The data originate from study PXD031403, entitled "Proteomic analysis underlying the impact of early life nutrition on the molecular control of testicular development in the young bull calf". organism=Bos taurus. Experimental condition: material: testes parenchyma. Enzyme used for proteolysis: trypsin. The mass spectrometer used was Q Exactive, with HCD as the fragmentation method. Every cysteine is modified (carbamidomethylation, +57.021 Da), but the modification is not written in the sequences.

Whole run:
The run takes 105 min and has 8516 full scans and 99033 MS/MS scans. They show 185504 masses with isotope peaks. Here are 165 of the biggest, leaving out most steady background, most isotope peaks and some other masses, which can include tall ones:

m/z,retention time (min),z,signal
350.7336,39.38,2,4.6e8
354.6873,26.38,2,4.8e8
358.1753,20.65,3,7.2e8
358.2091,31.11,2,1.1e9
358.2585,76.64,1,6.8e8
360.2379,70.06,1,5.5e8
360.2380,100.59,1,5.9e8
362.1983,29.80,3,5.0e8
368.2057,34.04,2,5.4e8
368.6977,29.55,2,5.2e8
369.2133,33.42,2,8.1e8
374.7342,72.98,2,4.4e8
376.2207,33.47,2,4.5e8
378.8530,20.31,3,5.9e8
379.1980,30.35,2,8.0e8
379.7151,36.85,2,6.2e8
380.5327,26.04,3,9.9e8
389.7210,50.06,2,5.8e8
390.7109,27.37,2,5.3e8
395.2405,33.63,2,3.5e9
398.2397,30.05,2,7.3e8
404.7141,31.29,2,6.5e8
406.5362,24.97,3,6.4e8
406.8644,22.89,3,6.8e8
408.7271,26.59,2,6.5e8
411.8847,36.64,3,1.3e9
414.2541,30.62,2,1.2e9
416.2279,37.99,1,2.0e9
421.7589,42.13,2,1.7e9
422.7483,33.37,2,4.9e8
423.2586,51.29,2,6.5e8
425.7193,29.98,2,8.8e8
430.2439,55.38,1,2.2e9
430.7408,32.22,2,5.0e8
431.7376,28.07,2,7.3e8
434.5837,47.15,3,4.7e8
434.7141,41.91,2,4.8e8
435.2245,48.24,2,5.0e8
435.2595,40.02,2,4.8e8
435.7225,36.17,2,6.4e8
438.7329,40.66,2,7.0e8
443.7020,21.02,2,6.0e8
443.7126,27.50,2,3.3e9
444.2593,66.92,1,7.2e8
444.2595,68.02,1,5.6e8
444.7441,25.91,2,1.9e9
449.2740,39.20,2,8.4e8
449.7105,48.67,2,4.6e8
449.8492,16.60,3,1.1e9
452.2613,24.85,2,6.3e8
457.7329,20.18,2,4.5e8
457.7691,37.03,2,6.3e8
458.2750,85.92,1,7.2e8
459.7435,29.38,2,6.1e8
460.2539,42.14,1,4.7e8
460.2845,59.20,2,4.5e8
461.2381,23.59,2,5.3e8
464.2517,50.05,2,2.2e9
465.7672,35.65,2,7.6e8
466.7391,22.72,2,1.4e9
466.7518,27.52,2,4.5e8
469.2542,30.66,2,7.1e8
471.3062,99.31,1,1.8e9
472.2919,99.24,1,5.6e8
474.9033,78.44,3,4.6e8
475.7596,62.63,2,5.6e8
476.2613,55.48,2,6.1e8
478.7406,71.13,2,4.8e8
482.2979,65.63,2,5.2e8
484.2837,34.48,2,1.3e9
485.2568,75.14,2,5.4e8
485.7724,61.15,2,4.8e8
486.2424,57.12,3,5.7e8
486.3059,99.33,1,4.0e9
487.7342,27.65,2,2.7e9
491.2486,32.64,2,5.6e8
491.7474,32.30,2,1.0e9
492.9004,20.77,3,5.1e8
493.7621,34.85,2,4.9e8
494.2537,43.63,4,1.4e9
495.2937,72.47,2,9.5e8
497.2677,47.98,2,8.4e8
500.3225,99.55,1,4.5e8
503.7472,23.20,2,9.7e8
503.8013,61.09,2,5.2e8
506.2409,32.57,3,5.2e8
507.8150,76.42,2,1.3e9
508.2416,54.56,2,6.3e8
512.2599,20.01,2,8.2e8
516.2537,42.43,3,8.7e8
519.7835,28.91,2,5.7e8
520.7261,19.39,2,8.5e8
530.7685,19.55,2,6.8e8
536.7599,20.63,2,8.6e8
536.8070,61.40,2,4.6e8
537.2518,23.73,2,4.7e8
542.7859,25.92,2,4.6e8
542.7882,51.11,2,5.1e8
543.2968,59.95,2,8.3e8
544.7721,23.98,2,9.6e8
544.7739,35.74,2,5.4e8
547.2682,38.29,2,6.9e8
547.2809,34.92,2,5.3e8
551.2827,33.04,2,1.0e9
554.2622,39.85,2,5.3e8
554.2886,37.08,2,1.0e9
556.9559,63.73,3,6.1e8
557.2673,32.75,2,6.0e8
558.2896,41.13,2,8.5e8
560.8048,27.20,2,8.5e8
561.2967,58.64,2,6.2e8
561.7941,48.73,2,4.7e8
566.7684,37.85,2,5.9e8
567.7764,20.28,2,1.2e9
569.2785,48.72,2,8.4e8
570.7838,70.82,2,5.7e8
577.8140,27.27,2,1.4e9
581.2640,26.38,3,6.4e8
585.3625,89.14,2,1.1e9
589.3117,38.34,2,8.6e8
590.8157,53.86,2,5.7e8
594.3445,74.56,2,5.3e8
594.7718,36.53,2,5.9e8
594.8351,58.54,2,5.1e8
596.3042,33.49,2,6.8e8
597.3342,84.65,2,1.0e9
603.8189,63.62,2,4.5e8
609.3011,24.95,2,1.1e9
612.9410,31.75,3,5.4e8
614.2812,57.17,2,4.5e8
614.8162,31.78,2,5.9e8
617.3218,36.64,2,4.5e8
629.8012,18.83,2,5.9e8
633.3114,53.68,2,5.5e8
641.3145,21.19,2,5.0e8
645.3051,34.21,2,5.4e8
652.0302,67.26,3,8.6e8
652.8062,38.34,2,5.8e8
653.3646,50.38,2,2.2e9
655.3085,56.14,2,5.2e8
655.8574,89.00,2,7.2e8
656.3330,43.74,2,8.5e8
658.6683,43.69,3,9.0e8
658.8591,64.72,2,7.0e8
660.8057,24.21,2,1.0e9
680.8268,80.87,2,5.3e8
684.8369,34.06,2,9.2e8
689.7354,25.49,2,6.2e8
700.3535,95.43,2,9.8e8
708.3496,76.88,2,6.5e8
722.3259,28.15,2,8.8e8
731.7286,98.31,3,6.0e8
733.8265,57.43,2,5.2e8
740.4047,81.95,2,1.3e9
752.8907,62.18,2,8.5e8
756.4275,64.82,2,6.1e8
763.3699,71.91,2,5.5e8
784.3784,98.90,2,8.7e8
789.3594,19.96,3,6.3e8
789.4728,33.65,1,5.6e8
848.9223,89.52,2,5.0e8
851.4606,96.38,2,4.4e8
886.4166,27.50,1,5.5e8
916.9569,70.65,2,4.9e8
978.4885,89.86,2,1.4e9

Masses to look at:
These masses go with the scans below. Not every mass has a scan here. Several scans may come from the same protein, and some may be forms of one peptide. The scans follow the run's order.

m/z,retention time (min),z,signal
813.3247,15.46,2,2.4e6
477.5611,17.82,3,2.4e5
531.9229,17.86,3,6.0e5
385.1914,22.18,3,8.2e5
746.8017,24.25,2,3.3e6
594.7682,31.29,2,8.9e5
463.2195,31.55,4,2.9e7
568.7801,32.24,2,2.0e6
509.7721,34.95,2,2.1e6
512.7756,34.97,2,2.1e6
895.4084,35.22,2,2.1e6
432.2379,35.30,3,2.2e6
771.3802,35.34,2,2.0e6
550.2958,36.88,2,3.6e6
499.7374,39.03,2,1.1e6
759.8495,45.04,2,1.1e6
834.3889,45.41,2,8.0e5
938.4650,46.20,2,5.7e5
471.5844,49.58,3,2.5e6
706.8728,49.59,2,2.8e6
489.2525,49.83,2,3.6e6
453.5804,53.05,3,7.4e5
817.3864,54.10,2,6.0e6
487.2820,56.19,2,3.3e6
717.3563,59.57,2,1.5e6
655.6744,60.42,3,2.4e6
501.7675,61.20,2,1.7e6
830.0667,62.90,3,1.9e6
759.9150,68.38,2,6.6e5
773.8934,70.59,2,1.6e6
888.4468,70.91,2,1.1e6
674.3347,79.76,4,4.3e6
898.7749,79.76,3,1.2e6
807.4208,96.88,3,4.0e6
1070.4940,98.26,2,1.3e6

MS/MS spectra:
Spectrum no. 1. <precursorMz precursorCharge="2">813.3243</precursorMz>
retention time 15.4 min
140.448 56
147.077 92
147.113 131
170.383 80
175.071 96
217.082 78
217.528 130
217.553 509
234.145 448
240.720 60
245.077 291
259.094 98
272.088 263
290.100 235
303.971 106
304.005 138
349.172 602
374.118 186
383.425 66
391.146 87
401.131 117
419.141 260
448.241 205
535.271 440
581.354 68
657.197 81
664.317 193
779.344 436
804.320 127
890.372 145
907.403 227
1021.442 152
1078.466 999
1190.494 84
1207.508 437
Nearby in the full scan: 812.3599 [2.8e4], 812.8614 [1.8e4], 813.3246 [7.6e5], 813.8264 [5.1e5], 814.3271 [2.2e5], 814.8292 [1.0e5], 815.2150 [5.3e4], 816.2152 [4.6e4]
Interpretation: SSDEEGNQDESVDSK (99%)
Protein: Protein sel-1 homolog 1 (SEL1L, F1MGJ5)
Fragment ions: 147.077 [a2] | 147.113 [y1] | 175.071 [b2] | 217.082 [internal-ES] | 234.145 [y2] | 245.077 [internal-DE] | 259.094 [internal-EE] | 272.088 [b3-H2O] | 290.100 [b3] | 349.172 [y3] | 374.118 [internal-DEE] | 391.146 [a4] | 401.131 [b4-H2O] | 419.141 [b4] | 448.241 [y4] | 535.271 [y5] | 664.317 [y6] | 779.344 [y7] | 804.320 [parent-H2O++] | 890.372 [y8-NH3] | 907.403 [y8] | 1021.442 [y9] | 1078.466 [y10] | 1190.494 [y11-NH3] | 1207.508 [y11]

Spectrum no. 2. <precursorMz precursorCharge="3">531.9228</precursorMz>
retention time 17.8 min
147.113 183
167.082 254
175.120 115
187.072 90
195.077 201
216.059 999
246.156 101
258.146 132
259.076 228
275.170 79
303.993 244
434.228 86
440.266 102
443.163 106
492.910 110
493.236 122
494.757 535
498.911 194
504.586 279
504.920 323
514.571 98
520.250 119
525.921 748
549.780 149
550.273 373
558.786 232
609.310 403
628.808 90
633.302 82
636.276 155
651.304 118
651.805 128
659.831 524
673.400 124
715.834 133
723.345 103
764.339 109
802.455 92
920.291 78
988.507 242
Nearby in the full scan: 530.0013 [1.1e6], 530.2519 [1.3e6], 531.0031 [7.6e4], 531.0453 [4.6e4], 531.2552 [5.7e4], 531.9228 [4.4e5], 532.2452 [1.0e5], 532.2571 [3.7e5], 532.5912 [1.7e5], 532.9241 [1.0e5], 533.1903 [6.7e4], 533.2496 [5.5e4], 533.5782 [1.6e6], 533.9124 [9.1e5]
Interpretation: QM[+15.9949]TTQGEELREQK (99%)
Protein: Golgin A4 (GOLGA4, A0A3Q1N365)
Fragment ions: 147.113 [y1] | 187.072 [internal-GE] | 258.146 [y2-NH3] | 259.076 [b2-NH3] | 275.170 [y2] | 494.757 [y8++] | 525.921 [parent-H2O+++] | 549.780 [y9-H2O++] | 550.273 [y9-NH3++] | 558.786 [y9++] | 609.310 [y10++] | 659.831 [y11++] | 673.400 [y5] | 988.507 [y8]

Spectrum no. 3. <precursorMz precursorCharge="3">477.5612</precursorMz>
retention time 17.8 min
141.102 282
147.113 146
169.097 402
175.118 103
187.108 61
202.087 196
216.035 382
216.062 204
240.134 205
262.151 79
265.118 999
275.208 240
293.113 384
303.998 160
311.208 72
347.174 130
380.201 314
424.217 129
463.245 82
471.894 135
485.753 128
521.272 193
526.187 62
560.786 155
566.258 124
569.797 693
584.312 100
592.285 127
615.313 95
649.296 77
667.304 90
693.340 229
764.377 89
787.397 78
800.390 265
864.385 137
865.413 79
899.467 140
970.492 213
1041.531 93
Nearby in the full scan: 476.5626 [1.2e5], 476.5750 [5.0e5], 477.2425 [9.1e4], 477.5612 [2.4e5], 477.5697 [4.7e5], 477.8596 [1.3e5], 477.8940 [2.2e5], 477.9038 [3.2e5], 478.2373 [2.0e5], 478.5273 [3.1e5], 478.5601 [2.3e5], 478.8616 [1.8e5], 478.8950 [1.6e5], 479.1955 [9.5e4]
Interpretation: HGLEETATECKR (99%)
Protein: Estradiol 17-beta-dehydrogenase 11 (HSD17B11, Q2KIS5)
Fragment ions: 175.118 [y1] | 347.174 [y5++] | 463.245 [y3] | 471.894 [parent-NH3+++] | 566.258 [b5] | 592.285 [y4] | 649.296 [b6-H2O] | 667.304 [b6] | 693.340 [y5] | 764.377 [y6] | 865.413 [y7]

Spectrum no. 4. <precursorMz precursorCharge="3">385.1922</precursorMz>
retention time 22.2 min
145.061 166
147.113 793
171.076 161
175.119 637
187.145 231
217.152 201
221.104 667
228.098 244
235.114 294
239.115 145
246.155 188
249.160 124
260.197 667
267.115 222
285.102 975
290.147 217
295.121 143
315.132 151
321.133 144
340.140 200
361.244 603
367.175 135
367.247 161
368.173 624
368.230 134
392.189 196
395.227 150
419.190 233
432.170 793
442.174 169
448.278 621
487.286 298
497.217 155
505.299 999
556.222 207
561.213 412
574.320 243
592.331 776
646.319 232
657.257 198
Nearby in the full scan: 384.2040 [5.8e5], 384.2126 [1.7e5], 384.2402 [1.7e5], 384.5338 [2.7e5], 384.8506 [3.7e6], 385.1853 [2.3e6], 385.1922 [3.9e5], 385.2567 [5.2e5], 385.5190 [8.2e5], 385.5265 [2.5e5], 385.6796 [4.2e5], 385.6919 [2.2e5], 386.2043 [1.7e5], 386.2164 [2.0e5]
Interpretation: EQIHNLEDR (80%); alternatively anything else (20%)
Protein: Golgin A4 (GOLGA4, A0A3Q1N365), if the peptide is right
Fragment ions: 175.119 [y1] | 290.147 [y2] | 392.189 [y6++] | 419.190 [y3] | 646.319 [y5]
Likely interfering peptide: M[+15.9949]HFESGSTLK, charge 3, m/z 384.85; its peaks: 147.113 [y1] | 260.197 [y2] | 285.102 [b2] | 361.244 [y3] | 432.170 [b3] | 448.278 [y4] | 505.299 [y5] | 561.213 [b4] | 592.331 [y6]

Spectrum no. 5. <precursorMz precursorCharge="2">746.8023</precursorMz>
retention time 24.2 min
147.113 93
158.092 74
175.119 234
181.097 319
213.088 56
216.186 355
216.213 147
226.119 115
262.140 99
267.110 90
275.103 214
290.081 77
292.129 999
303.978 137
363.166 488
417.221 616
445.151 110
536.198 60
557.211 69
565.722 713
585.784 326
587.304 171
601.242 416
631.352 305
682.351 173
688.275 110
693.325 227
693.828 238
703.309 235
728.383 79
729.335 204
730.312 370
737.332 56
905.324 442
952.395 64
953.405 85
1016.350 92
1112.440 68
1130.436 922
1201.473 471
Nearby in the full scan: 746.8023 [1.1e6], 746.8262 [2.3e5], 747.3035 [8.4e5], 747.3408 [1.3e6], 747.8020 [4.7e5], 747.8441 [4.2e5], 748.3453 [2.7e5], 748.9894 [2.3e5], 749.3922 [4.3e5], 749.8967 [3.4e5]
Interpretation: YQAM[+15.9949]ACYDQNGR (90%)
Protein: Thrombospondin type-1 domain-containing protein 7A (THSD7A, F1MLQ7)
Fragment ions: 158.092 [y1-NH3] | 175.119 [y1] | 275.103 [b2-NH3] | 292.129 [b2] | 363.166 [b3] | 557.211 [y9-NH3++] | 565.722 [y9++] | 601.242 [y10++] | 1130.436 [y9] | 1201.473 [y10]

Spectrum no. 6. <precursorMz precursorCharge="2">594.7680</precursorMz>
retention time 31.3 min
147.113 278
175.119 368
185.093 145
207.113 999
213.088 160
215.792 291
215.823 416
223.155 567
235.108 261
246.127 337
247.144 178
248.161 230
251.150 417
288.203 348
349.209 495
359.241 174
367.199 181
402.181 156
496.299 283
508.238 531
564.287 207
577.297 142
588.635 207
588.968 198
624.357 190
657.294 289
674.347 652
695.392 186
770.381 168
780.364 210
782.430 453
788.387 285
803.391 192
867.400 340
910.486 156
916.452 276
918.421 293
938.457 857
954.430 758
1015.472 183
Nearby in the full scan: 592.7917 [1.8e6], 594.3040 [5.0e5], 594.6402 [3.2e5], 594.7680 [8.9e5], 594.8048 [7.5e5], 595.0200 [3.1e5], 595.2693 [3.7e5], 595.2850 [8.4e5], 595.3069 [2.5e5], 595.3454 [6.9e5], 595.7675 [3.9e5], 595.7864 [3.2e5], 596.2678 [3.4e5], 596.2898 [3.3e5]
Interpretation: SFSSSENFQR (99%)
Protein: RNA-binding protein 7 (RBM7, Q3MHY8)
Fragment ions: 175.119 [y1] | 207.113 [a2] | 235.108 [b2] | 564.287 [y4] | 780.364 [y6] | 867.400 [y7] | 954.430 [y8]
Likely interfering peptide: QQREDITQSAQHALR, charge 3, m/z 594.31; its peaks: 288.203 [y2] | 359.241 [y3] | 496.299 [y4] | 624.357 [y5] | 657.294 [b5] | 695.392 [y6] | 770.381 [b6] | 782.430 [y7] | 910.486 [y8]

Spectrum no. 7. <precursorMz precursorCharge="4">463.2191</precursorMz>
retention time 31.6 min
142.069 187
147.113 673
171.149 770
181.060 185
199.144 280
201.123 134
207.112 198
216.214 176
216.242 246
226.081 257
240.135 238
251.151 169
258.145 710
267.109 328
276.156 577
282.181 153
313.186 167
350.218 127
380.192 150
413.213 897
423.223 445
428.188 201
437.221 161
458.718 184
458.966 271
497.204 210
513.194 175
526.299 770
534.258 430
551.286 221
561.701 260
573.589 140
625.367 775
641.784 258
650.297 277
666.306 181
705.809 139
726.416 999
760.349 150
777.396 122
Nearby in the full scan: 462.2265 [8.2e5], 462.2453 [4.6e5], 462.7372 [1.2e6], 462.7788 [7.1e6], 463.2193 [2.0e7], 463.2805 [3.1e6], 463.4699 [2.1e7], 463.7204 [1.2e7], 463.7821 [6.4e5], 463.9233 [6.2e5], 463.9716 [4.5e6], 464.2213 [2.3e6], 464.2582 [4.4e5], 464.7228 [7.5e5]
Interpretation: unidentified

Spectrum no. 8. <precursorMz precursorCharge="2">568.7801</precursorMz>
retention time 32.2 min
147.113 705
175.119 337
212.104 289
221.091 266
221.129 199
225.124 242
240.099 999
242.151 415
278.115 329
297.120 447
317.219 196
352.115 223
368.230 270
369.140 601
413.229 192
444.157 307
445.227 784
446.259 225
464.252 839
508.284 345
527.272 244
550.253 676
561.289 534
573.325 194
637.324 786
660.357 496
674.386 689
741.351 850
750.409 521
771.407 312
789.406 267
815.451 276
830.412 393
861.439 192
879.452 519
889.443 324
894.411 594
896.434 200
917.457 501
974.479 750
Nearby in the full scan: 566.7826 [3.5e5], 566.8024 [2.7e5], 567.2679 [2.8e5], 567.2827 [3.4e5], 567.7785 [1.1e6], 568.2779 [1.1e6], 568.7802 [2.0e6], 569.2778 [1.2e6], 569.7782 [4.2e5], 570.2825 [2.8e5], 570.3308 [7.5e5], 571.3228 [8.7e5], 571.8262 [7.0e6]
Interpretation: EQELEM[+15.9949]TIK (99%)
Protein: Golgin A4 (GOLGA4, A0A3Q1N365)
Fragment ions: 147.113 [y1] | 240.099 [b2-H2O] | 369.140 [b3-H2O] | 508.284 [y4] | 573.325 [y5-CH4SO] | 637.324 [y5] | 750.409 [y6] | 815.451 [y7-CH4SO] | 861.439 [y7-H2O] | 879.452 [y7]
Likely interfering peptide: YGGAEVDELGK, charge 2, m/z 569.27; its peaks: 221.091 [b2] | 278.115 [b3] | 317.219 [y3] | 446.259 [y4] | 561.289 [y5] | 660.357 [y6] | 789.406 [y7] | 917.457 [y9] | 974.479 [y10]

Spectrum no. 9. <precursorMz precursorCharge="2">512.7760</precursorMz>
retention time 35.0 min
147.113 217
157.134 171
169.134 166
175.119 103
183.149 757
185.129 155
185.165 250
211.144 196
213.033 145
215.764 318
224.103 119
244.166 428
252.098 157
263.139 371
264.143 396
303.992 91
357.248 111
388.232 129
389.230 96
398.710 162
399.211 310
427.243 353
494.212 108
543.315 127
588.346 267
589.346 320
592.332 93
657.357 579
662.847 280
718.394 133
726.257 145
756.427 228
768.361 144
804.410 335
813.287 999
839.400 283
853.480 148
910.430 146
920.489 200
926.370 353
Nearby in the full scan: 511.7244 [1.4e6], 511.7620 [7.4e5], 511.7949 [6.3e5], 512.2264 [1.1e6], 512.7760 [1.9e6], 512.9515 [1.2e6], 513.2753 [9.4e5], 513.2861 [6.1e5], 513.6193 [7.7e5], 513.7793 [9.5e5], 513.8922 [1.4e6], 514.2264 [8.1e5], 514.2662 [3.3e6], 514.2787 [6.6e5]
Interpretation: NGPVNADLPK (99%)
Protein: Golgin A4 (GOLGA4, A0A3Q1N365)
Fragment ions: 147.113 [y1] | 244.166 [y2] | 252.098 [b3-NH3] | 357.248 [y3] | 427.243 [y8++] | 543.315 [y5] | 657.357 [y6] | 756.427 [y7] | 853.480 [y8]

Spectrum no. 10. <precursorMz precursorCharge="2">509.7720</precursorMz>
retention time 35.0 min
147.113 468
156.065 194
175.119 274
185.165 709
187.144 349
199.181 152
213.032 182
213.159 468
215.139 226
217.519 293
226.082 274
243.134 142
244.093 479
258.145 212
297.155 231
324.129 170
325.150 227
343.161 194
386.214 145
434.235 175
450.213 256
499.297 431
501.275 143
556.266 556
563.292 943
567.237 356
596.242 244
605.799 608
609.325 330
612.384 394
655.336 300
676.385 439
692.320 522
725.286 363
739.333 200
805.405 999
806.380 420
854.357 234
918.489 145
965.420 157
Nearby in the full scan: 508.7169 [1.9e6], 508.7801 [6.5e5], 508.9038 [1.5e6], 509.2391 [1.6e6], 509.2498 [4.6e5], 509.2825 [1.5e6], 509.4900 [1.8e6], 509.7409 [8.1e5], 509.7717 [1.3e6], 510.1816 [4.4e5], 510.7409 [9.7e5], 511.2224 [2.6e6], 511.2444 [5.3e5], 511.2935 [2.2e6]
Interpretation: ENVILQM[+15.9949]R (99%)
Protein: Golgin A4 (GOLGA4, A0A3Q1N365)
Fragment ions: 175.119 [y1] | 226.082 [b2-H2O] | 244.093 [b2] | 325.150 [b3-H2O] | 343.161 [b3] | 386.214 [y3-CH4SO] | 450.213 [y3] | 499.297 [y4-CH4SO] | 563.292 [y4] | 612.384 [y5-CH4SO] | 676.385 [y5]

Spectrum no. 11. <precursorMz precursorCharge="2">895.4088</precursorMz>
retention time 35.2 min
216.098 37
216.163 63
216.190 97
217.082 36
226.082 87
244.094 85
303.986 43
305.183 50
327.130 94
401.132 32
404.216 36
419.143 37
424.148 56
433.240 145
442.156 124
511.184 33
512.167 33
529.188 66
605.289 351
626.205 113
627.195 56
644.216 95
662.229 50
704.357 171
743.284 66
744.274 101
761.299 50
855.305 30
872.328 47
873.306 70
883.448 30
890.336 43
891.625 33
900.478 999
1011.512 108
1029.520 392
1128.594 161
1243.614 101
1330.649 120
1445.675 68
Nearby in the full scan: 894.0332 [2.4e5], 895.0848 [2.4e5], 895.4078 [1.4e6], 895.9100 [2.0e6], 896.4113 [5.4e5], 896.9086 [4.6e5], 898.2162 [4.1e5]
Interpretation: ENTDSDVEPVVGDGASAK (99%)
Protein: Golgin A4 (GOLGA4, A0A3Q1N365)
Fragment ions: 216.098 [a2] | 217.082 [internal-TD] | 226.082 [b2-H2O] | 244.094 [b2] | 305.183 [y3] | 327.130 [b3-H2O] | 419.143 [internal-TDSD] | 433.240 [y5] | 442.156 [b4-H2O] | 529.188 [b5-H2O] | 605.289 [y7] | 644.216 [b6-H2O] | 662.229 [b6] | 704.357 [y8] | 743.284 [b7-H2O] | 744.274 [b7-NH3] | 761.299 [b7] | 872.328 [b8-H2O] | 873.306 [b8-NH3] | 883.448 [y10-NH3] | 890.336 [b8] | 900.478 [y10] | 1011.512 [y11-H2O] | 1029.520 [y11] | 1128.594 [y12] | 1243.614 [y13] | 1330.649 [y14] | 1445.675 [y15]

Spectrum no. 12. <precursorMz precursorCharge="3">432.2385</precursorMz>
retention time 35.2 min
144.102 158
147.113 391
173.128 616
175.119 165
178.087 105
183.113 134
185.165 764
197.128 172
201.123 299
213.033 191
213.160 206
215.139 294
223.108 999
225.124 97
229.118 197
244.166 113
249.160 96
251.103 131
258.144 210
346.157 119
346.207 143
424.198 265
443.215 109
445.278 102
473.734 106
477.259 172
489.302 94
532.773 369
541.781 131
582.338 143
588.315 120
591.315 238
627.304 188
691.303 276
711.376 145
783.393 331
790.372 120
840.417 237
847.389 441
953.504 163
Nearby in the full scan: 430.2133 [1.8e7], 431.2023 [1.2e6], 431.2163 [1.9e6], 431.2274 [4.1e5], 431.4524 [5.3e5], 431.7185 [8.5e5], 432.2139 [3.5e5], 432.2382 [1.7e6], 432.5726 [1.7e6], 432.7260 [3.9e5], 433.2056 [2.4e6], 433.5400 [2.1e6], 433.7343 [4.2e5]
Interpretation: IVELEEHVAQK (99%)
Protein: Golgin A4 (GOLGA4, A0A3Q1N365)
Fragment ions: 147.113 [y1] | 185.165 [a2] | 213.160 [b2] | 258.144 [y2-NH3] | 346.207 [y3] | 445.278 [y4] | 477.259 [y8++] | 532.773 [y9-H2O++] | 541.781 [y9++] | 582.338 [y5] | 591.315 [y10++] | 711.376 [y6] | 840.417 [y7] | 953.504 [y8]
Likely interfering peptide: SYTVGVTM[+15.9949]MHR, charge 3, m/z 433.21; its peaks: 175.119 [y1] | 251.103 [b2] | 443.215 [y3] | 691.303 [y5] | 790.372 [y6] | 847.389 [y7]

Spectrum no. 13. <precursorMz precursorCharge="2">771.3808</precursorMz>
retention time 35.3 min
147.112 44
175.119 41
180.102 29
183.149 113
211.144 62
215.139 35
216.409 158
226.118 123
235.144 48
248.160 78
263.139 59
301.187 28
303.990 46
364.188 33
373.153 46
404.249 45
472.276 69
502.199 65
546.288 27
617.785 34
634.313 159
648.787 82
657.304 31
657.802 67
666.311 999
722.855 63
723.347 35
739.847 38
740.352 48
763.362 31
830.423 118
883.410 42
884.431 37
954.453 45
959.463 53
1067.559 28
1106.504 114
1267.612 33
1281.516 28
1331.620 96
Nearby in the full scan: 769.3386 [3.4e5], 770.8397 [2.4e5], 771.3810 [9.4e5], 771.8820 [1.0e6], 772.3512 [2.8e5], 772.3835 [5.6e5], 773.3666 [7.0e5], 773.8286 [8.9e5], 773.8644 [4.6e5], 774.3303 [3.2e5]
Interpretation: PLPQM[+15.9949]EPEAEGVTK (99%)
Protein: Golgin A4 (GOLGA4, A0A3Q1N365)
Fragment ions: 147.112 [y1] | 183.149 [a2] | 211.144 [b2] | 226.118 [internal-PQ] | 248.160 [y2] | 373.153 [internal-PQM[+15.9949]] | 404.249 [y4] | 502.199 [internal-PQM[+15.9949]E] | 617.785 [y11++] | 634.313 [y12-CH4SO++] | 657.304 [y12-H2O++] | 657.802 [y12-NH3++] | 666.311 [y12++] | 722.855 [y13++] | 830.423 [y8] | 959.463 [y9] | 1106.504 [y10] | 1267.612 [y12-CH4SO] | 1331.620 [y12]

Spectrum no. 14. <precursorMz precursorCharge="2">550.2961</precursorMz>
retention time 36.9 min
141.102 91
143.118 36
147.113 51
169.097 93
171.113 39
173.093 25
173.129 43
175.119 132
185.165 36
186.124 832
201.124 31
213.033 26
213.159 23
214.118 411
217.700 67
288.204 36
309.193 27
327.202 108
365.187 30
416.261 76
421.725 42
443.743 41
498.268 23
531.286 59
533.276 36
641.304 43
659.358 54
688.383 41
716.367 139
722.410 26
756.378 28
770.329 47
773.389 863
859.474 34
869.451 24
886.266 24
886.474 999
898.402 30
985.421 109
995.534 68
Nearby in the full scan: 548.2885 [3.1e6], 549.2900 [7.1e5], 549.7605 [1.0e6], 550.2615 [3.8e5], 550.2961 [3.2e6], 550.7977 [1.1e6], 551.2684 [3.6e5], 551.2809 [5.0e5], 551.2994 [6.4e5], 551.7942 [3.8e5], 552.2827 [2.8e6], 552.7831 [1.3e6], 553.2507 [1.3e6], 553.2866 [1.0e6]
Interpretation: NVLGGQDQLR (99%)
Protein: WD repeat-containing protein 18 (WDR18, Q3SZD4)
Fragment ions: 143.118 [internal-LG-CO] | 171.113 [internal-LG] | 175.119 [y1] | 185.165 [internal-VL-CO] | 186.124 [a2] | 213.159 [internal-VL] | 214.118 [b2] | 288.204 [y2] | 309.193 [b3-H2O] | 327.202 [b3] | 416.261 [y3] | 443.743 [y8++] | 531.286 [y4] | 716.367 [y6] | 773.389 [y7] | 869.451 [y8-NH3] | 886.474 [y8]

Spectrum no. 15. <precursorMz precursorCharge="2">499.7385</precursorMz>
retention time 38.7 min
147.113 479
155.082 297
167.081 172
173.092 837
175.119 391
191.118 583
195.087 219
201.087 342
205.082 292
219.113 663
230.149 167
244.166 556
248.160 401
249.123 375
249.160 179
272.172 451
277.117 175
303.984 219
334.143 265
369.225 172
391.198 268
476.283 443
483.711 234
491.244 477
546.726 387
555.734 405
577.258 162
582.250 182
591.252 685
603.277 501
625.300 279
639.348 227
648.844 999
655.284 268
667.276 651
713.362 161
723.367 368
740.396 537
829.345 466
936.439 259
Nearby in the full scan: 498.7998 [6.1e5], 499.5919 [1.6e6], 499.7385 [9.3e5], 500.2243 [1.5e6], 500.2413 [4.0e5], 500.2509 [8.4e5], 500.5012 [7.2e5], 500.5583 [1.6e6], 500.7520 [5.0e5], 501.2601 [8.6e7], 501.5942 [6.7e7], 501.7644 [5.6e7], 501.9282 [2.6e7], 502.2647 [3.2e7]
Interpretation: AFLPEM[+15.9949]M[+15.9949]K (90%)
Protein: Estradiol 17-beta-dehydrogenase 11 (HSD17B11, Q2KIS5)
Fragment ions: 147.113 [y1] | 191.118 [a2] | 219.113 [b2] | 230.149 [y2-CH4SO] | 277.117 [y2-NH3] | 334.143 [y5++] | 603.277 [y5-CH4SO] | 667.276 [y5]

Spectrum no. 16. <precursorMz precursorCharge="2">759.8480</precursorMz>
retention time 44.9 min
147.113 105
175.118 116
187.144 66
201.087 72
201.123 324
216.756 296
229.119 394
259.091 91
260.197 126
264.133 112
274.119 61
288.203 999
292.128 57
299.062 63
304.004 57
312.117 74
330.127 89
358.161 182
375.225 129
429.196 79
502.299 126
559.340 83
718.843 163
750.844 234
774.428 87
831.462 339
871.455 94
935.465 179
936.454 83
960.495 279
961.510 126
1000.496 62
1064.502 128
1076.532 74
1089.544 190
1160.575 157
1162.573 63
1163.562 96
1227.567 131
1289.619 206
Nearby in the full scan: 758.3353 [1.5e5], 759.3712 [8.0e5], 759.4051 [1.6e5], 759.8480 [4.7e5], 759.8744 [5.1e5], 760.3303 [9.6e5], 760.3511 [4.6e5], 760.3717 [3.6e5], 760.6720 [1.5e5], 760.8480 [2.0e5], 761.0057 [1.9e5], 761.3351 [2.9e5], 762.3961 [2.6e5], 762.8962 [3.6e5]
Interpretation: QYYEGSEIM[+15.9949]VAGR (90%)
Protein: Inter-alpha-trypsin inhibitor heavy chain H1 (ITIH1, Q0VCM5)
Fragment ions: 175.118 [y1] | 264.133 [a2] | 274.119 [b2-H2O] | 292.128 [b2] | 750.844 [parent-H2O++] | 935.465 [y9] | 1064.502 [y10] | 1163.562 [y11-CH4SO] | 1227.567 [y11]
Likely interfering peptide: VEEAEEGSQALDLK, charge 2, m/z 759.37; its peaks: 147.113 [y1] | 229.119 [b2] | 260.197 [y2] | 358.161 [b3] | 375.225 [y3] | 429.196 [b4] | 559.340 [y5] | 960.495 [y9] | 1089.544 [y10] | 1160.575 [y11] | 1289.619 [y12]

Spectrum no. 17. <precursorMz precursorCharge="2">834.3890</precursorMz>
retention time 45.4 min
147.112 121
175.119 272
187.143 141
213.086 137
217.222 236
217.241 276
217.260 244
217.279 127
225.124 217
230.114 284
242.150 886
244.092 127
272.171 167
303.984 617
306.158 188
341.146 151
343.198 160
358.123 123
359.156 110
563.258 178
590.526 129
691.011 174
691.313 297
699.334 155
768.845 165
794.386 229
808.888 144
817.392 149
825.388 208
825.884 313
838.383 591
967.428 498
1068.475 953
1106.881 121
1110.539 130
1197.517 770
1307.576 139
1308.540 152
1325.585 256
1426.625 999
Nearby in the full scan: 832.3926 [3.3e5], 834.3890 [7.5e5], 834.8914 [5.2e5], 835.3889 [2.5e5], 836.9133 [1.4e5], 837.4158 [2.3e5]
Interpretation: LQTQETEFQEQMR (99%)
Protein: Golgin A4 (GOLGA4, A0A3Q1N365)
Fragment ions: 175.119 [y1] | 225.124 [b2-NH3] | 230.114 [internal-QT] | 242.150 [b2] | 306.158 [y2] | 341.146 [internal-TQE-H2O] | 343.198 [b3] | 359.156 [internal-TQE] | 563.258 [y4] | 691.313 [y5] | 768.845 [y12-H2O++] | 825.388 [parent-H2O++] | 825.884 [parent-NH3++] | 838.383 [y6] | 967.428 [y7] | 1068.475 [y8] | 1197.517 [y9] | 1307.576 [y10-H2O] | 1308.540 [y10-NH3] | 1325.585 [y10] | 1426.625 [y11]

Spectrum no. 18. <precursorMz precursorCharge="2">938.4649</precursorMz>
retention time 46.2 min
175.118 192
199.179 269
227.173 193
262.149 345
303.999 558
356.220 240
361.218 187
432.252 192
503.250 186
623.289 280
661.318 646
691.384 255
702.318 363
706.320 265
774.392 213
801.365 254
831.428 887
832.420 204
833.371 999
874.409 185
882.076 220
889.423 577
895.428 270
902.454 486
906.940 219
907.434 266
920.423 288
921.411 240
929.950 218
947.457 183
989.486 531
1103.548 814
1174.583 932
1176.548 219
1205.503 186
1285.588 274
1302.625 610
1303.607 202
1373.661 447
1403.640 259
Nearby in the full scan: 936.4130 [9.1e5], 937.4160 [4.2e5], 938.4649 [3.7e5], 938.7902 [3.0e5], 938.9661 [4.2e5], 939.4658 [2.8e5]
Interpretation: ILEM[+15.9949]AQANSAGINDAVSR (99%)
Protein: Golgin A4 (GOLGA4, A0A3Q1N365)
Fragment ions: 175.118 [y1] | 199.179 [a2] | 227.173 [b2] | 262.149 [y2] | 356.220 [b3] | 361.218 [y3] | 432.252 [y4] | 503.250 [b4] | 661.318 [y6] | 774.392 [y7] | 831.428 [y8] | 902.454 [y9] | 929.950 [parent-NH3++] | 989.486 [y10] | 1103.548 [y11] | 1174.583 [y12] | 1285.588 [y13-NH3] | 1302.625 [y13] | 1373.661 [y14]

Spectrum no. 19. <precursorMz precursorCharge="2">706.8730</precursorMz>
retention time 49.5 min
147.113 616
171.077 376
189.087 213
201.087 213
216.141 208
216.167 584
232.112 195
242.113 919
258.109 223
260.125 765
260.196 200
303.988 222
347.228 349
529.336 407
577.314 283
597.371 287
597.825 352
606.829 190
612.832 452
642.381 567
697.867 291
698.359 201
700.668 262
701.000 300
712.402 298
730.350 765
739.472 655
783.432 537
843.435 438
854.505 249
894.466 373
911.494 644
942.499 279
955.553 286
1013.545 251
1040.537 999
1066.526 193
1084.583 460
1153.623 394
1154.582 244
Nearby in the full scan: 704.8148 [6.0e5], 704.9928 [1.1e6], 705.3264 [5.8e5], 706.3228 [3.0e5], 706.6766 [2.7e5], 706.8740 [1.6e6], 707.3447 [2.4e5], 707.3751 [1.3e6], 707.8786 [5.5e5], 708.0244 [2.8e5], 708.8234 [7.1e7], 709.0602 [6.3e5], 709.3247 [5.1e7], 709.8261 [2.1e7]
Interpretation: TSALEQADHLSIK (99%)
Protein: Golgin A4 (GOLGA4, A0A3Q1N365)
Fragment ions: 147.113 [y1] | 171.077 [b2-H2O] | 189.087 [b2] | 242.113 [b3-H2O] | 258.109 [internal-EQ] | 260.125 [b3] | 260.196 [y2] | 347.228 [y3] | 577.314 [y10++] | 597.371 [y5] | 612.832 [y11++] | 697.867 [parent-H2O++] | 698.359 [parent-NH3++] | 712.402 [y6] | 783.432 [y7] | 894.466 [y8-NH3] | 911.494 [y8] | 1040.537 [y9] | 1066.526 [b10] | 1153.623 [y10]

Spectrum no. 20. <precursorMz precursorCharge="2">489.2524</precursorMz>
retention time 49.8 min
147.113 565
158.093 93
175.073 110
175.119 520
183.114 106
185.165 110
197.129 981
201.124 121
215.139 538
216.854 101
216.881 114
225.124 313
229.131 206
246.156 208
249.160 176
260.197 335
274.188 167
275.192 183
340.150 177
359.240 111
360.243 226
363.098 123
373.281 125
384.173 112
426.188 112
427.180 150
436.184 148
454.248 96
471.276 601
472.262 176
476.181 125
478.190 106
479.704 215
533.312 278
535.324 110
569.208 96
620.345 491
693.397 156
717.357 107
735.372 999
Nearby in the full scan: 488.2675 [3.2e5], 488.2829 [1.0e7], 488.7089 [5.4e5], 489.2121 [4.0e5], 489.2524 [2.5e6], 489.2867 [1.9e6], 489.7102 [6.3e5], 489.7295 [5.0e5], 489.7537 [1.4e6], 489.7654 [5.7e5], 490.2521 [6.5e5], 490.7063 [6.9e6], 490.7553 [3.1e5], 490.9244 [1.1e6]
Interpretation: ELDSCLLK (99%)
Protein: Golgin A4 (GOLGA4, A0A3Q1N365)
Fragment ions: 147.113 [y1] | 215.139 [a2] | 225.124 [b2-H2O] | 260.197 [y2] | 340.150 [b3-H2O] | 363.098 [internal-DSC] | 373.281 [y3] | 427.180 [b4-H2O] | 476.181 [internal-LDSC] | 533.312 [y4] | 620.345 [y5] | 717.357 [y6-H2O] | 735.372 [y6]

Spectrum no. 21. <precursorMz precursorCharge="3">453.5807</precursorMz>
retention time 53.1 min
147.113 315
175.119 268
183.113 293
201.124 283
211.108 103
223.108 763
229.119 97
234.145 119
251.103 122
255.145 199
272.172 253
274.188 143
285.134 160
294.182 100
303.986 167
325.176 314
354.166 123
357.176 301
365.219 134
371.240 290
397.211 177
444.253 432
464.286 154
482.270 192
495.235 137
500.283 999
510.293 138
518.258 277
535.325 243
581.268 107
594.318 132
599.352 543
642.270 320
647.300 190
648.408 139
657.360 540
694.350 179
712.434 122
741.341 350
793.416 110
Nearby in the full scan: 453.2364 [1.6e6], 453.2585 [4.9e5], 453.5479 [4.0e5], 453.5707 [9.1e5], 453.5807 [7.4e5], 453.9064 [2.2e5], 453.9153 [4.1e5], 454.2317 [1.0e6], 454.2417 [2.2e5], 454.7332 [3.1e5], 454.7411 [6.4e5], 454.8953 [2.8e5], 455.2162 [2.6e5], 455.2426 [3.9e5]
Interpretation: IRVTELEDEVR (99%)
Protein: WD repeat-containing protein 18 (WDR18, Q3SZD4)
Fragment ions: 175.119 [y1] | 274.188 [y2] | 518.258 [y4] | 599.352 [b5] | 647.300 [y5] | 712.434 [b6]
Likely interfering peptide: QEIAVAFK, charge 2, m/z 453.26; its peaks: 147.113 [y1] | 294.182 [y2] | 365.219 [y3] | 464.286 [y4] | 535.325 [y5] | 648.408 [y6]

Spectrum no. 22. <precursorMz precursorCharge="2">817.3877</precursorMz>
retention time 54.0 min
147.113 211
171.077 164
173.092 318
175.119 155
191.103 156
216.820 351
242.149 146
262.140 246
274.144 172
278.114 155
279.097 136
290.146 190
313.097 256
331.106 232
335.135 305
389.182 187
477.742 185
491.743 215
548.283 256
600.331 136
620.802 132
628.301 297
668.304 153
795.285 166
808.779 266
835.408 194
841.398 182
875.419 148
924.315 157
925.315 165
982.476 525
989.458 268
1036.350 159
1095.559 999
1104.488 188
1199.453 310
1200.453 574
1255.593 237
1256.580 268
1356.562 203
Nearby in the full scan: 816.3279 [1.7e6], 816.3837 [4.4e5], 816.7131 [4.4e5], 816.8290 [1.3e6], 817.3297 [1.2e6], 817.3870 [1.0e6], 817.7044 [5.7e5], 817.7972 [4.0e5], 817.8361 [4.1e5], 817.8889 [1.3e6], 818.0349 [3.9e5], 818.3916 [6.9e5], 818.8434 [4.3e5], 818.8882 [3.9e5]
Interpretation: AALQEGHQFLCSTAT (90%)
Protein: Bis(5'-nucleosyl)-tetraphosphatase [asymmetrical] (NUDT2, Q29RJ1)
Fragment ions: 173.092 [y2-H2O] | 191.103 [y2] | 274.144 [y3-H2O] | 491.743 [b9++] | 548.283 [b10++] | 628.301 [b11++] | 835.408 [b8] | 982.476 [b9] | 1095.559 [b10] | 1104.488 [y10-NH3] | 1255.593 [b11]

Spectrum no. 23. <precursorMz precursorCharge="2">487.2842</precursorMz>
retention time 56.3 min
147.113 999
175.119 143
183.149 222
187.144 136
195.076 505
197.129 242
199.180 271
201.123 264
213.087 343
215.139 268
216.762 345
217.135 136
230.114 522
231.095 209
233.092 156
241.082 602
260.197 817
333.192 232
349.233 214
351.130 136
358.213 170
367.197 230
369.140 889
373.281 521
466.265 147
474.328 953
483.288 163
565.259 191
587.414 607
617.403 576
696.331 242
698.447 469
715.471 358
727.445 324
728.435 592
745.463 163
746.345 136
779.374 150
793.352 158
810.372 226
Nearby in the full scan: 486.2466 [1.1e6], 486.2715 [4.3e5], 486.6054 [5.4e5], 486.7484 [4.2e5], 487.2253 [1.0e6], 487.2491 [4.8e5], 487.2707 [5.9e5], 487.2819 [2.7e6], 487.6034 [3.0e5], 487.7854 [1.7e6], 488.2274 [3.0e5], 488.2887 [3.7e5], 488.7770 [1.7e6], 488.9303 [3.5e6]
Interpretation: EEQLTLLK (98%)
Protein: Golgin A4 (GOLGA4, A0A3Q1N365)
Fragment ions: 147.113 [y1] | 187.144 [internal-LT-CO] | 197.129 [internal-LT-H2O] | 215.139 [internal-LT] | 231.095 [a2] | 241.082 [b2-H2O] | 260.197 [y2] | 349.233 [y6-H2O++] | 369.140 [b3-H2O] | 373.281 [y3] | 474.328 [y4] | 587.414 [y5] | 698.447 [y6-NH3] | 715.471 [y6]

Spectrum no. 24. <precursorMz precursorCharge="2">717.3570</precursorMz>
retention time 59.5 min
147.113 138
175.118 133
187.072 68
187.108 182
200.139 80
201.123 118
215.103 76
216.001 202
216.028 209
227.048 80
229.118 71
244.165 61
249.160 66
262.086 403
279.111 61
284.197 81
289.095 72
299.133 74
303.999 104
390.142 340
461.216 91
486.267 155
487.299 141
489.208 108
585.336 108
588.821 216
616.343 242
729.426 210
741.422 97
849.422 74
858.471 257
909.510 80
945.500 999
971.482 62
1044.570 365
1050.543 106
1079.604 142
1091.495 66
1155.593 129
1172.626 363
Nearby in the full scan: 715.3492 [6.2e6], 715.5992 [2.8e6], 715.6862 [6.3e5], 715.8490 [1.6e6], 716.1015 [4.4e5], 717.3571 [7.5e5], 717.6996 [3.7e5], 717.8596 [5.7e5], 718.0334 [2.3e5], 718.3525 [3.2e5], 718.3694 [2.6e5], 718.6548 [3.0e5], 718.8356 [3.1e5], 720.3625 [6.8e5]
Interpretation: TCQVSELEAQLR (99%)
Protein: Golgin A4 (GOLGA4, A0A3Q1N365)
Fragment ions: 175.118 [y1] | 187.108 [internal-VS] | 262.086 [b2] | 289.095 [internal-CQ] | 390.142 [b3] | 461.216 [a4] | 487.299 [y4] | 489.208 [b4] | 616.343 [y5] | 729.426 [y6] | 858.471 [y7] | 945.500 [y8] | 1044.570 [y9] | 1155.593 [y10-NH3] | 1172.626 [y10]

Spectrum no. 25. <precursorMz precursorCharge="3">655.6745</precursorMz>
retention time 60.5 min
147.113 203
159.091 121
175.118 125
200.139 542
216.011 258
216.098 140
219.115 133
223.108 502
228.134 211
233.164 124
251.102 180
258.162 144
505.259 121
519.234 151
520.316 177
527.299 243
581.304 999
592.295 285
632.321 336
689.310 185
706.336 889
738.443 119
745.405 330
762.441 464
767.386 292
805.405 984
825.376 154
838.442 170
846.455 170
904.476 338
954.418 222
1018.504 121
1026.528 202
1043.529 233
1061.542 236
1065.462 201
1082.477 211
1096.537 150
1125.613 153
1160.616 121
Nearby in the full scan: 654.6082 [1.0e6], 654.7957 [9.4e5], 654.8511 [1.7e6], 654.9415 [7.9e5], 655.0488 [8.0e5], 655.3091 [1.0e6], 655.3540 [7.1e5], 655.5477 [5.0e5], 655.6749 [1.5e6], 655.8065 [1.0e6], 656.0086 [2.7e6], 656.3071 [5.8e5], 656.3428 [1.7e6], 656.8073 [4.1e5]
Interpretation: FAHYIITSQVVNSADTAK (99%)
Protein: Inter-alpha-trypsin inhibitor heavy chain H1 (ITIH1, Q0VCM5)
Fragment ions: 147.113 [y1] | 200.139 [y2-H2O] | 216.098 [internal-SQ] | 219.115 [b2] | 228.134 [internal-QV] | 505.259 [y5] | 519.234 [b4] | 527.299 [internal-HYII] | 592.295 [y6] | 632.321 [b5] | 689.310 [y7-NH3] | 706.336 [y7] | 745.405 [b6] | 805.405 [y8] | 846.455 [b7] | 904.476 [y9] | 1043.529 [b9-H2O] | 1061.542 [b9] | 1160.616 [b10]

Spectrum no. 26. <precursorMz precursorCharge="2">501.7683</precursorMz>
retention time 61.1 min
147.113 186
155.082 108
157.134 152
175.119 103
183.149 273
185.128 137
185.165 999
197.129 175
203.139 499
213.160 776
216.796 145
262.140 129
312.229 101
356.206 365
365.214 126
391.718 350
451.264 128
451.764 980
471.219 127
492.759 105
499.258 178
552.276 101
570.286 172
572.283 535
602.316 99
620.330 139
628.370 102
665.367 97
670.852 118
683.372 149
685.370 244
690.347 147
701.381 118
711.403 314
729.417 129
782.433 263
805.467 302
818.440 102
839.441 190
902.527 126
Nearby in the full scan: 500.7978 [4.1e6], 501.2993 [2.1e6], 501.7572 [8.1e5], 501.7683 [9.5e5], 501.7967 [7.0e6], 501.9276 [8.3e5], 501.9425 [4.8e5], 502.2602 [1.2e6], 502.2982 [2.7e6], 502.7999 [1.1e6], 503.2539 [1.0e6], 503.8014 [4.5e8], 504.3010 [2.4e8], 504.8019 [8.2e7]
Interpretation: QPSSLGLVAM (90%)
Protein: Thrombospondin type-1 domain-containing protein 7A (THSD7A, F1MLQ7)
Fragment ions: 492.759 [parent-H2O++] | 552.276 [b6-H2O] | 570.286 [b6] | 665.367 [b7-H2O] | 683.372 [b7] | 782.433 [b8]

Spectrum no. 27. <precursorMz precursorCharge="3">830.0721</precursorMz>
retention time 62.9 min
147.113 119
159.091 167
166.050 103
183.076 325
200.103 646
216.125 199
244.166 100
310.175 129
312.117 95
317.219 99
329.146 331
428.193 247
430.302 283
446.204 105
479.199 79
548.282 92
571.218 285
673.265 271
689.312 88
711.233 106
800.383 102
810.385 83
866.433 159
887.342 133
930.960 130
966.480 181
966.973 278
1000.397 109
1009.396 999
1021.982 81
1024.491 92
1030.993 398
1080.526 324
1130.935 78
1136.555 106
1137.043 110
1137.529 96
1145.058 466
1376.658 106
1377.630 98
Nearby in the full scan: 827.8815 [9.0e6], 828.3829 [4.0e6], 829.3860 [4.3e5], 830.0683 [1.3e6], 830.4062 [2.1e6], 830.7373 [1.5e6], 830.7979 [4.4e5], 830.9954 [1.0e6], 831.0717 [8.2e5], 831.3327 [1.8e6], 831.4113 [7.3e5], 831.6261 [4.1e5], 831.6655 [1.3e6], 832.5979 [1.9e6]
Interpretation: AQEVEAELLESHQEETNQLYK (90%)
Protein: Golgin A4 (GOLGA4, A0A3Q1N365)
Fragment ions: 147.113 [y1] | 183.076 [b2-NH3] | 200.103 [b2] | 310.175 [y2] | 312.117 [b3-NH3] | 329.146 [b3] | 866.433 [y14++] | 930.960 [y15++] | 966.480 [y16++] | 1021.982 [y17-H2O++] | 1024.491 [y8] | 1030.993 [y17++] | 1080.526 [y18++] | 1136.555 [y19-NH3++] | 1145.058 [y19++] | 1376.658 [y11]

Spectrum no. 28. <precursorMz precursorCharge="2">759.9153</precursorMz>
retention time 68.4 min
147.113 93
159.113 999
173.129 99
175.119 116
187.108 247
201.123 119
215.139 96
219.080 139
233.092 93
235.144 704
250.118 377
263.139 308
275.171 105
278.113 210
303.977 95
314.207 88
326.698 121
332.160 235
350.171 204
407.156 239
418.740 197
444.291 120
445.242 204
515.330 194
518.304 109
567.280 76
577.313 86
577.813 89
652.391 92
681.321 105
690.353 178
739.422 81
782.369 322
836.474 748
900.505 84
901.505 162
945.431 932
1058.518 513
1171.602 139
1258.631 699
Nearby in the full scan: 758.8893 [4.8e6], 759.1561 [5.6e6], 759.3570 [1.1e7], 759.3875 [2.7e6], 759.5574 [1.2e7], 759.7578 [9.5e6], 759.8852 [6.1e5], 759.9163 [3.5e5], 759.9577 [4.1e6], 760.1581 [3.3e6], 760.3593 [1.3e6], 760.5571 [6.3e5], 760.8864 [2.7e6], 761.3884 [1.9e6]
Interpretation: VTIM[+15.9949]ELQTQLAQK (90%)
Protein: Golgin A4 (GOLGA4, A0A3Q1N365)
Fragment ions: 147.113 [y1] | 173.129 [a2] | 201.123 [b2] | 275.171 [y2] | 314.207 [b3]
Likely interfering peptide: YVSLIYTNYEAGK, charge 2, m/z 760.88; its peaks: 263.139 [b2] | 350.171 [b3] | 567.280 [y5] | 681.321 [y6] | 782.369 [y7] | 945.431 [y8] | 1058.518 [y9] | 1171.602 [y10] | 1258.631 [y11]

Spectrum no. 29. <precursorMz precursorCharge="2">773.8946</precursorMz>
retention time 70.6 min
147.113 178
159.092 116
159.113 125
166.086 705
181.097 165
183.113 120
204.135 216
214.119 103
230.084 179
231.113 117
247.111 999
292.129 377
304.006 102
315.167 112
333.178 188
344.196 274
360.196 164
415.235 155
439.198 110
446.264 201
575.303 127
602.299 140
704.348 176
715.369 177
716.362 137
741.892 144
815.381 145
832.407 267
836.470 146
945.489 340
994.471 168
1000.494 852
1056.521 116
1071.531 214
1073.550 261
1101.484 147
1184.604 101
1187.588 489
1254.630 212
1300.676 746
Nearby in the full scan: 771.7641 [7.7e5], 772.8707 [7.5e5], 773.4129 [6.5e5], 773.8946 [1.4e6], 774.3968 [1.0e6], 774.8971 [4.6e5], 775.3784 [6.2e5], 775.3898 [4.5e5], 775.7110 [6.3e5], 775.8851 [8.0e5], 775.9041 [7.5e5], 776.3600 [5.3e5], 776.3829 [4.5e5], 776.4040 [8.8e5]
Interpretation: VM[+15.9949]INQLQEELEGK (99%)
Protein: Golgin A4 (GOLGA4, A0A3Q1N365)
Fragment ions: 147.113 [y1] | 183.113 [b2-CH4SO] | 204.135 [y2] | 247.111 [b2] | 315.167 [y3-H2O] | 333.178 [y3] | 360.196 [b3] | 446.264 [y4] | 575.303 [y5] | 602.299 [b5] | 704.348 [y6] | 741.892 [parent-CH4SO++] | 815.381 [y7-NH3] | 832.407 [y7] | 945.489 [y8] | 1056.521 [y9-NH3] | 1073.550 [y9] | 1187.588 [y10] | 1300.676 [y11]

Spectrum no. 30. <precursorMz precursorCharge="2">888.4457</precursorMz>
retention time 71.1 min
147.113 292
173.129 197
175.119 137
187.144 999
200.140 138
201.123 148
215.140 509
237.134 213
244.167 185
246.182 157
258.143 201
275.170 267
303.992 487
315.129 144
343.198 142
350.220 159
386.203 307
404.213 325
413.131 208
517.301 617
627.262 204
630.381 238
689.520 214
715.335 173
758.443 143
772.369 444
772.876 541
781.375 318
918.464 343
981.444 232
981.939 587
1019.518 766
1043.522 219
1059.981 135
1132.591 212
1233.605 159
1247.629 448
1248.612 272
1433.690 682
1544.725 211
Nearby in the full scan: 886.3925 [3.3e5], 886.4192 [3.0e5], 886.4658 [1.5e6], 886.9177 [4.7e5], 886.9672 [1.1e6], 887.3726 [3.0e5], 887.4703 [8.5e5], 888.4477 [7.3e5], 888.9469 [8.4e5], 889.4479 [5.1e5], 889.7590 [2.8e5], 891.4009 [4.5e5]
Interpretation: TLQGEDLTCQILEQK (99%)
Protein: Golgin A4 (GOLGA4, A0A3Q1N365)
Fragment ions: 147.113 [y1] | 187.144 [a2] | 215.140 [b2] | 258.143 [y2-NH3] | 275.170 [y2] | 315.129 [internal-QGE] | 343.198 [b3] | 386.203 [y3-H2O] | 404.213 [y3] | 517.301 [y4] | 627.262 [b6-NH3] | 630.381 [y5] | 758.443 [y6] | 772.369 [y13-H2O++] | 772.876 [y13-NH3++] | 781.375 [y13++] | 918.464 [y7] | 1019.518 [y8] | 1132.591 [y9] | 1247.629 [y10] | 1433.690 [y12] | 1544.725 [y13-NH3]

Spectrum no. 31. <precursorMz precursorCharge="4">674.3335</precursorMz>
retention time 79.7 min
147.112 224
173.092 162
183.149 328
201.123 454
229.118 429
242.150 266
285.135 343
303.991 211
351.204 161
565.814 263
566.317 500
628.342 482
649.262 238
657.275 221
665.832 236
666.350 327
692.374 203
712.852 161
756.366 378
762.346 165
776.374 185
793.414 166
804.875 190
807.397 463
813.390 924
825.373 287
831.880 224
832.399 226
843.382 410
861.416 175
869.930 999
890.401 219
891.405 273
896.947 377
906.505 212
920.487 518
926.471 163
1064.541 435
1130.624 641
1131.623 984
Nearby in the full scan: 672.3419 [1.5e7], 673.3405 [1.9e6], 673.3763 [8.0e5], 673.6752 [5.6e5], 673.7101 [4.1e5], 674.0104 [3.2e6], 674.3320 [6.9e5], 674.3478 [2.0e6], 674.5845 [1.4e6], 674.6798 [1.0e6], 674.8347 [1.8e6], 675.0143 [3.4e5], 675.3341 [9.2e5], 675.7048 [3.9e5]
Interpretation: QLTEEQNILNSSFQHAAHQLEEK (90%)
Protein: Golgin A4 (GOLGA4, A0A3Q1N365)
Fragment ions: 147.112 [y1] | 242.150 [b2] | 712.852 [y12++] | 756.366 [y13++] | 804.875 [y14-NH3++] | 813.390 [y14++] | 825.373 [b7-H2O] | 843.382 [b7] | 861.416 [y15-NH3++] | 869.930 [y15++] | 926.471 [y16++]
Likely interfering peptide: AGGSASAM[+15.9949]LQPLLDNQVGFK, charge 3, m/z 674.01; its peaks: 351.204 [y3] | 649.262 [b8] | 692.374 [y6] | 762.346 [b9] | 807.397 [y7] | 890.401 [b10] | 920.487 [y8] | 1130.624 [y10]

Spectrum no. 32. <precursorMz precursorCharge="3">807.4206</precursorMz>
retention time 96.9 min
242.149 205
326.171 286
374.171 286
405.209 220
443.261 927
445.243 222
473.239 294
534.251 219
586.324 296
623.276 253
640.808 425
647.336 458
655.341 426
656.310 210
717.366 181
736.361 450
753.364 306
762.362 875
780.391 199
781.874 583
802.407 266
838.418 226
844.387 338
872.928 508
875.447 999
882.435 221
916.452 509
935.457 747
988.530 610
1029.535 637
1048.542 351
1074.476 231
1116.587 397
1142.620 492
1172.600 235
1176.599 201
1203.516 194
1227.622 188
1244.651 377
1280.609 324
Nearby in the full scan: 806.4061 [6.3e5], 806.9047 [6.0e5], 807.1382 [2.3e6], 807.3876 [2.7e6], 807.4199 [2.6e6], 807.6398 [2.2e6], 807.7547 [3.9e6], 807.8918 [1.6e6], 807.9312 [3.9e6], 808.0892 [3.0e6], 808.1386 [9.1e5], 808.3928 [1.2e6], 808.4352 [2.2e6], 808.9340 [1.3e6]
Interpretation: VHEEQLAQLQQQLLDLETER (99%)
Protein: Golgin A4 (GOLGA4, A0A3Q1N365)
Fragment ions: 242.149 [internal-QL] | 405.209 [y3] | 534.251 [y4] | 623.276 [b5] | 647.336 [y5] | 736.361 [b6] | 762.362 [y6] | 875.447 [y7] | 935.457 [b8] | 988.530 [y8] | 1048.542 [b9] | 1116.587 [y9] | 1176.599 [b10] | 1227.622 [y10-NH3] | 1244.651 [y10]
Likely interfering peptide: FPEVIINFPDPAQK, charge 2, m/z 807.93; its peaks: 374.171 [b3] | 443.261 [y4] | 473.239 [b4] | 586.324 [b5] | 655.341 [y6] | 802.407 [y7] | 916.452 [y8] | 1029.535 [y9] | 1142.620 [y10] | 1172.600 [b10]

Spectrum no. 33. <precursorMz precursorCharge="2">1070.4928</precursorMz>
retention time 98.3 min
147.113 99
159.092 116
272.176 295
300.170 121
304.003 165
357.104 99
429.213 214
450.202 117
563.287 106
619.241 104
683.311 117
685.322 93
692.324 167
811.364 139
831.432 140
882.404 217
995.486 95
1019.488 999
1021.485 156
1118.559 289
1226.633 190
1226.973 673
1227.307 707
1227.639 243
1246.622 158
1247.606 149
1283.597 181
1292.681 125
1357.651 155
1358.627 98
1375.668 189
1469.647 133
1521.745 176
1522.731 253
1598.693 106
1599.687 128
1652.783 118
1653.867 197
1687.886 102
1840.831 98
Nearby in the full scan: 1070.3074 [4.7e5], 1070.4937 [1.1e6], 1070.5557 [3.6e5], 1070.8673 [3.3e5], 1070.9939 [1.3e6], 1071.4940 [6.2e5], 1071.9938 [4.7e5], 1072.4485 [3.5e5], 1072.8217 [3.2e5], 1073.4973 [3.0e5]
Interpretation: WLELEDACQLAQFEEMK (99%)
Protein: Bis(5'-nucleosyl)-tetraphosphatase [asymmetrical] (NUDT2, Q29RJ1)
Fragment ions: 147.113 [y1] | 159.092 [imm. W] | 272.176 [a2] | 300.170 [b2] | 429.213 [b3] | 683.311 [y5] | 811.364 [y6] | 882.404 [y7] | 995.486 [y8] | 1283.597 [y10] | 1469.647 [y12] | 1598.693 [y13] | 1599.687 [y13 isotope] | 1840.831 [y15]

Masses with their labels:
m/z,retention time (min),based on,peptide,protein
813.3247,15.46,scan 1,SSDEEGNQDESVDSK,SEL1L
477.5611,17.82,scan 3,HGLEETATECKR,HSD17B11
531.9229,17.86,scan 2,QM[+15.9949]TTQGEELREQK,GOLGA4
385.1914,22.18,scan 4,EQIHNLEDR (uncertain),"GOLGA4, if the peptide is right"
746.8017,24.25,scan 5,YQAM[+15.9949]ACYDQNGR,THSD7A
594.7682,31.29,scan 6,SFSSSENFQR,RBM7
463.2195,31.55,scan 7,not assigned,-
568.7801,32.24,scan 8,EQELEM[+15.9949]TIK,GOLGA4
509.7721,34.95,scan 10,ENVILQM[+15.9949]R,GOLGA4
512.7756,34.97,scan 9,NGPVNADLPK,GOLGA4
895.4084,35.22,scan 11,ENTDSDVEPVVGDGASAK,GOLGA4
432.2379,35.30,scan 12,IVELEEHVAQK,GOLGA4
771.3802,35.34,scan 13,PLPQM[+15.9949]EPEAEGVTK,GOLGA4
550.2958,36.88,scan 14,NVLGGQDQLR,WDR18
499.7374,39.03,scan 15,AFLPEM[+15.9949]M[+15.9949]K,HSD17B11
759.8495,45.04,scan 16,QYYEGSEIM[+15.9949]VAGR,ITIH1
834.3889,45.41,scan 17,LQTQETEFQEQMR,GOLGA4
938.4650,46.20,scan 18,ILEM[+15.9949]AQANSAGINDAVSR,GOLGA4
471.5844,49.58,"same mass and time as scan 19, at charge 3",TSALEQADHLSIK,GOLGA4
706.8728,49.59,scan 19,TSALEQADHLSIK,GOLGA4
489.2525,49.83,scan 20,ELDSCLLK,GOLGA4
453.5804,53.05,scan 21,IRVTELEDEVR,WDR18
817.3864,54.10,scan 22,AALQEGHQFLCSTAT,NUDT2
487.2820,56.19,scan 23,EEQLTLLK,GOLGA4
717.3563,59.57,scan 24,TCQVSELEAQLR,GOLGA4
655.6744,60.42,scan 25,FAHYIITSQVVNSADTAK,ITIH1
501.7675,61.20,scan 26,QPSSLGLVAM,THSD7A
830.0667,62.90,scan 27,AQEVEAELLESHQEETNQLYK,GOLGA4
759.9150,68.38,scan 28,VTIM[+15.9949]ELQTQLAQK,GOLGA4
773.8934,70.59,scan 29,VM[+15.9949]INQLQEELEGK,GOLGA4
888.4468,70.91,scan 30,TLQGEDLTCQILEQK,GOLGA4
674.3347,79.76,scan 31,QLTEEQNILNSSFQHAAHQLEEK,GOLGA4
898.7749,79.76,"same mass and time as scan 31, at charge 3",QLTEEQNILNSSFQHAAHQLEEK,GOLGA4
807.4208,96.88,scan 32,VHEEQLAQLQQQLLDLETER,GOLGA4
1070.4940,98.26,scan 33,WLELEDACQLAQFEEMK,NUDT2

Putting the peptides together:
- Scans 2, 8, 9, 10, 11, 12, 13, 17, 18, 19, 20, 23, 24, 27, 28, 29, 30, 31 and 32: 19 peptides of Golgin A4 (GOLGA4, A0A3Q1N365). These scans cover residues 287-328, 442-454, 548-560, 864-883, 958-965, 1051-1068, 1316-1350, 1477-1489, 1526-1533, 1575-1585, 1841-1853, 1890-1904, 1907-1914, 2058-2066, 2072-2092 and 2152-2164 of its 2359 residues. Scan 4 may belong here too.
- Scans 3 and 15: 2 peptides of Estradiol 17-beta-dehydrogenase 11 (HSD17B11, Q2KIS5). These scans cover residues 87-98 and 170-177 of its 316 residues.
- Scans 5 and 26: 2 peptides of Thrombospondin type-1 domain-containing protein 7A (THSD7A, F1MLQ7). These scans cover residues 990-1001 and 1667-1676 of its 1676 residues.
- Scans 14 and 21: 2 peptides of WD repeat-containing protein 18 (WDR18, Q3SZD4). These scans cover residues 390-410 of its 432 residues.
- Scans 16 and 25: 2 peptides of Inter-alpha-trypsin inhibitor heavy chain H1 (ITIH1, Q0VCM5). These scans cover residues 61-78 and 497-509 of its 906 residues.
- Scans 22 and 33: 2 peptides of Bis(5'-nucleosyl)-tetraphosphatase [asymmetrical] (NUDT2, Q29RJ1). These scans cover residues 116-147 of its 147 residues.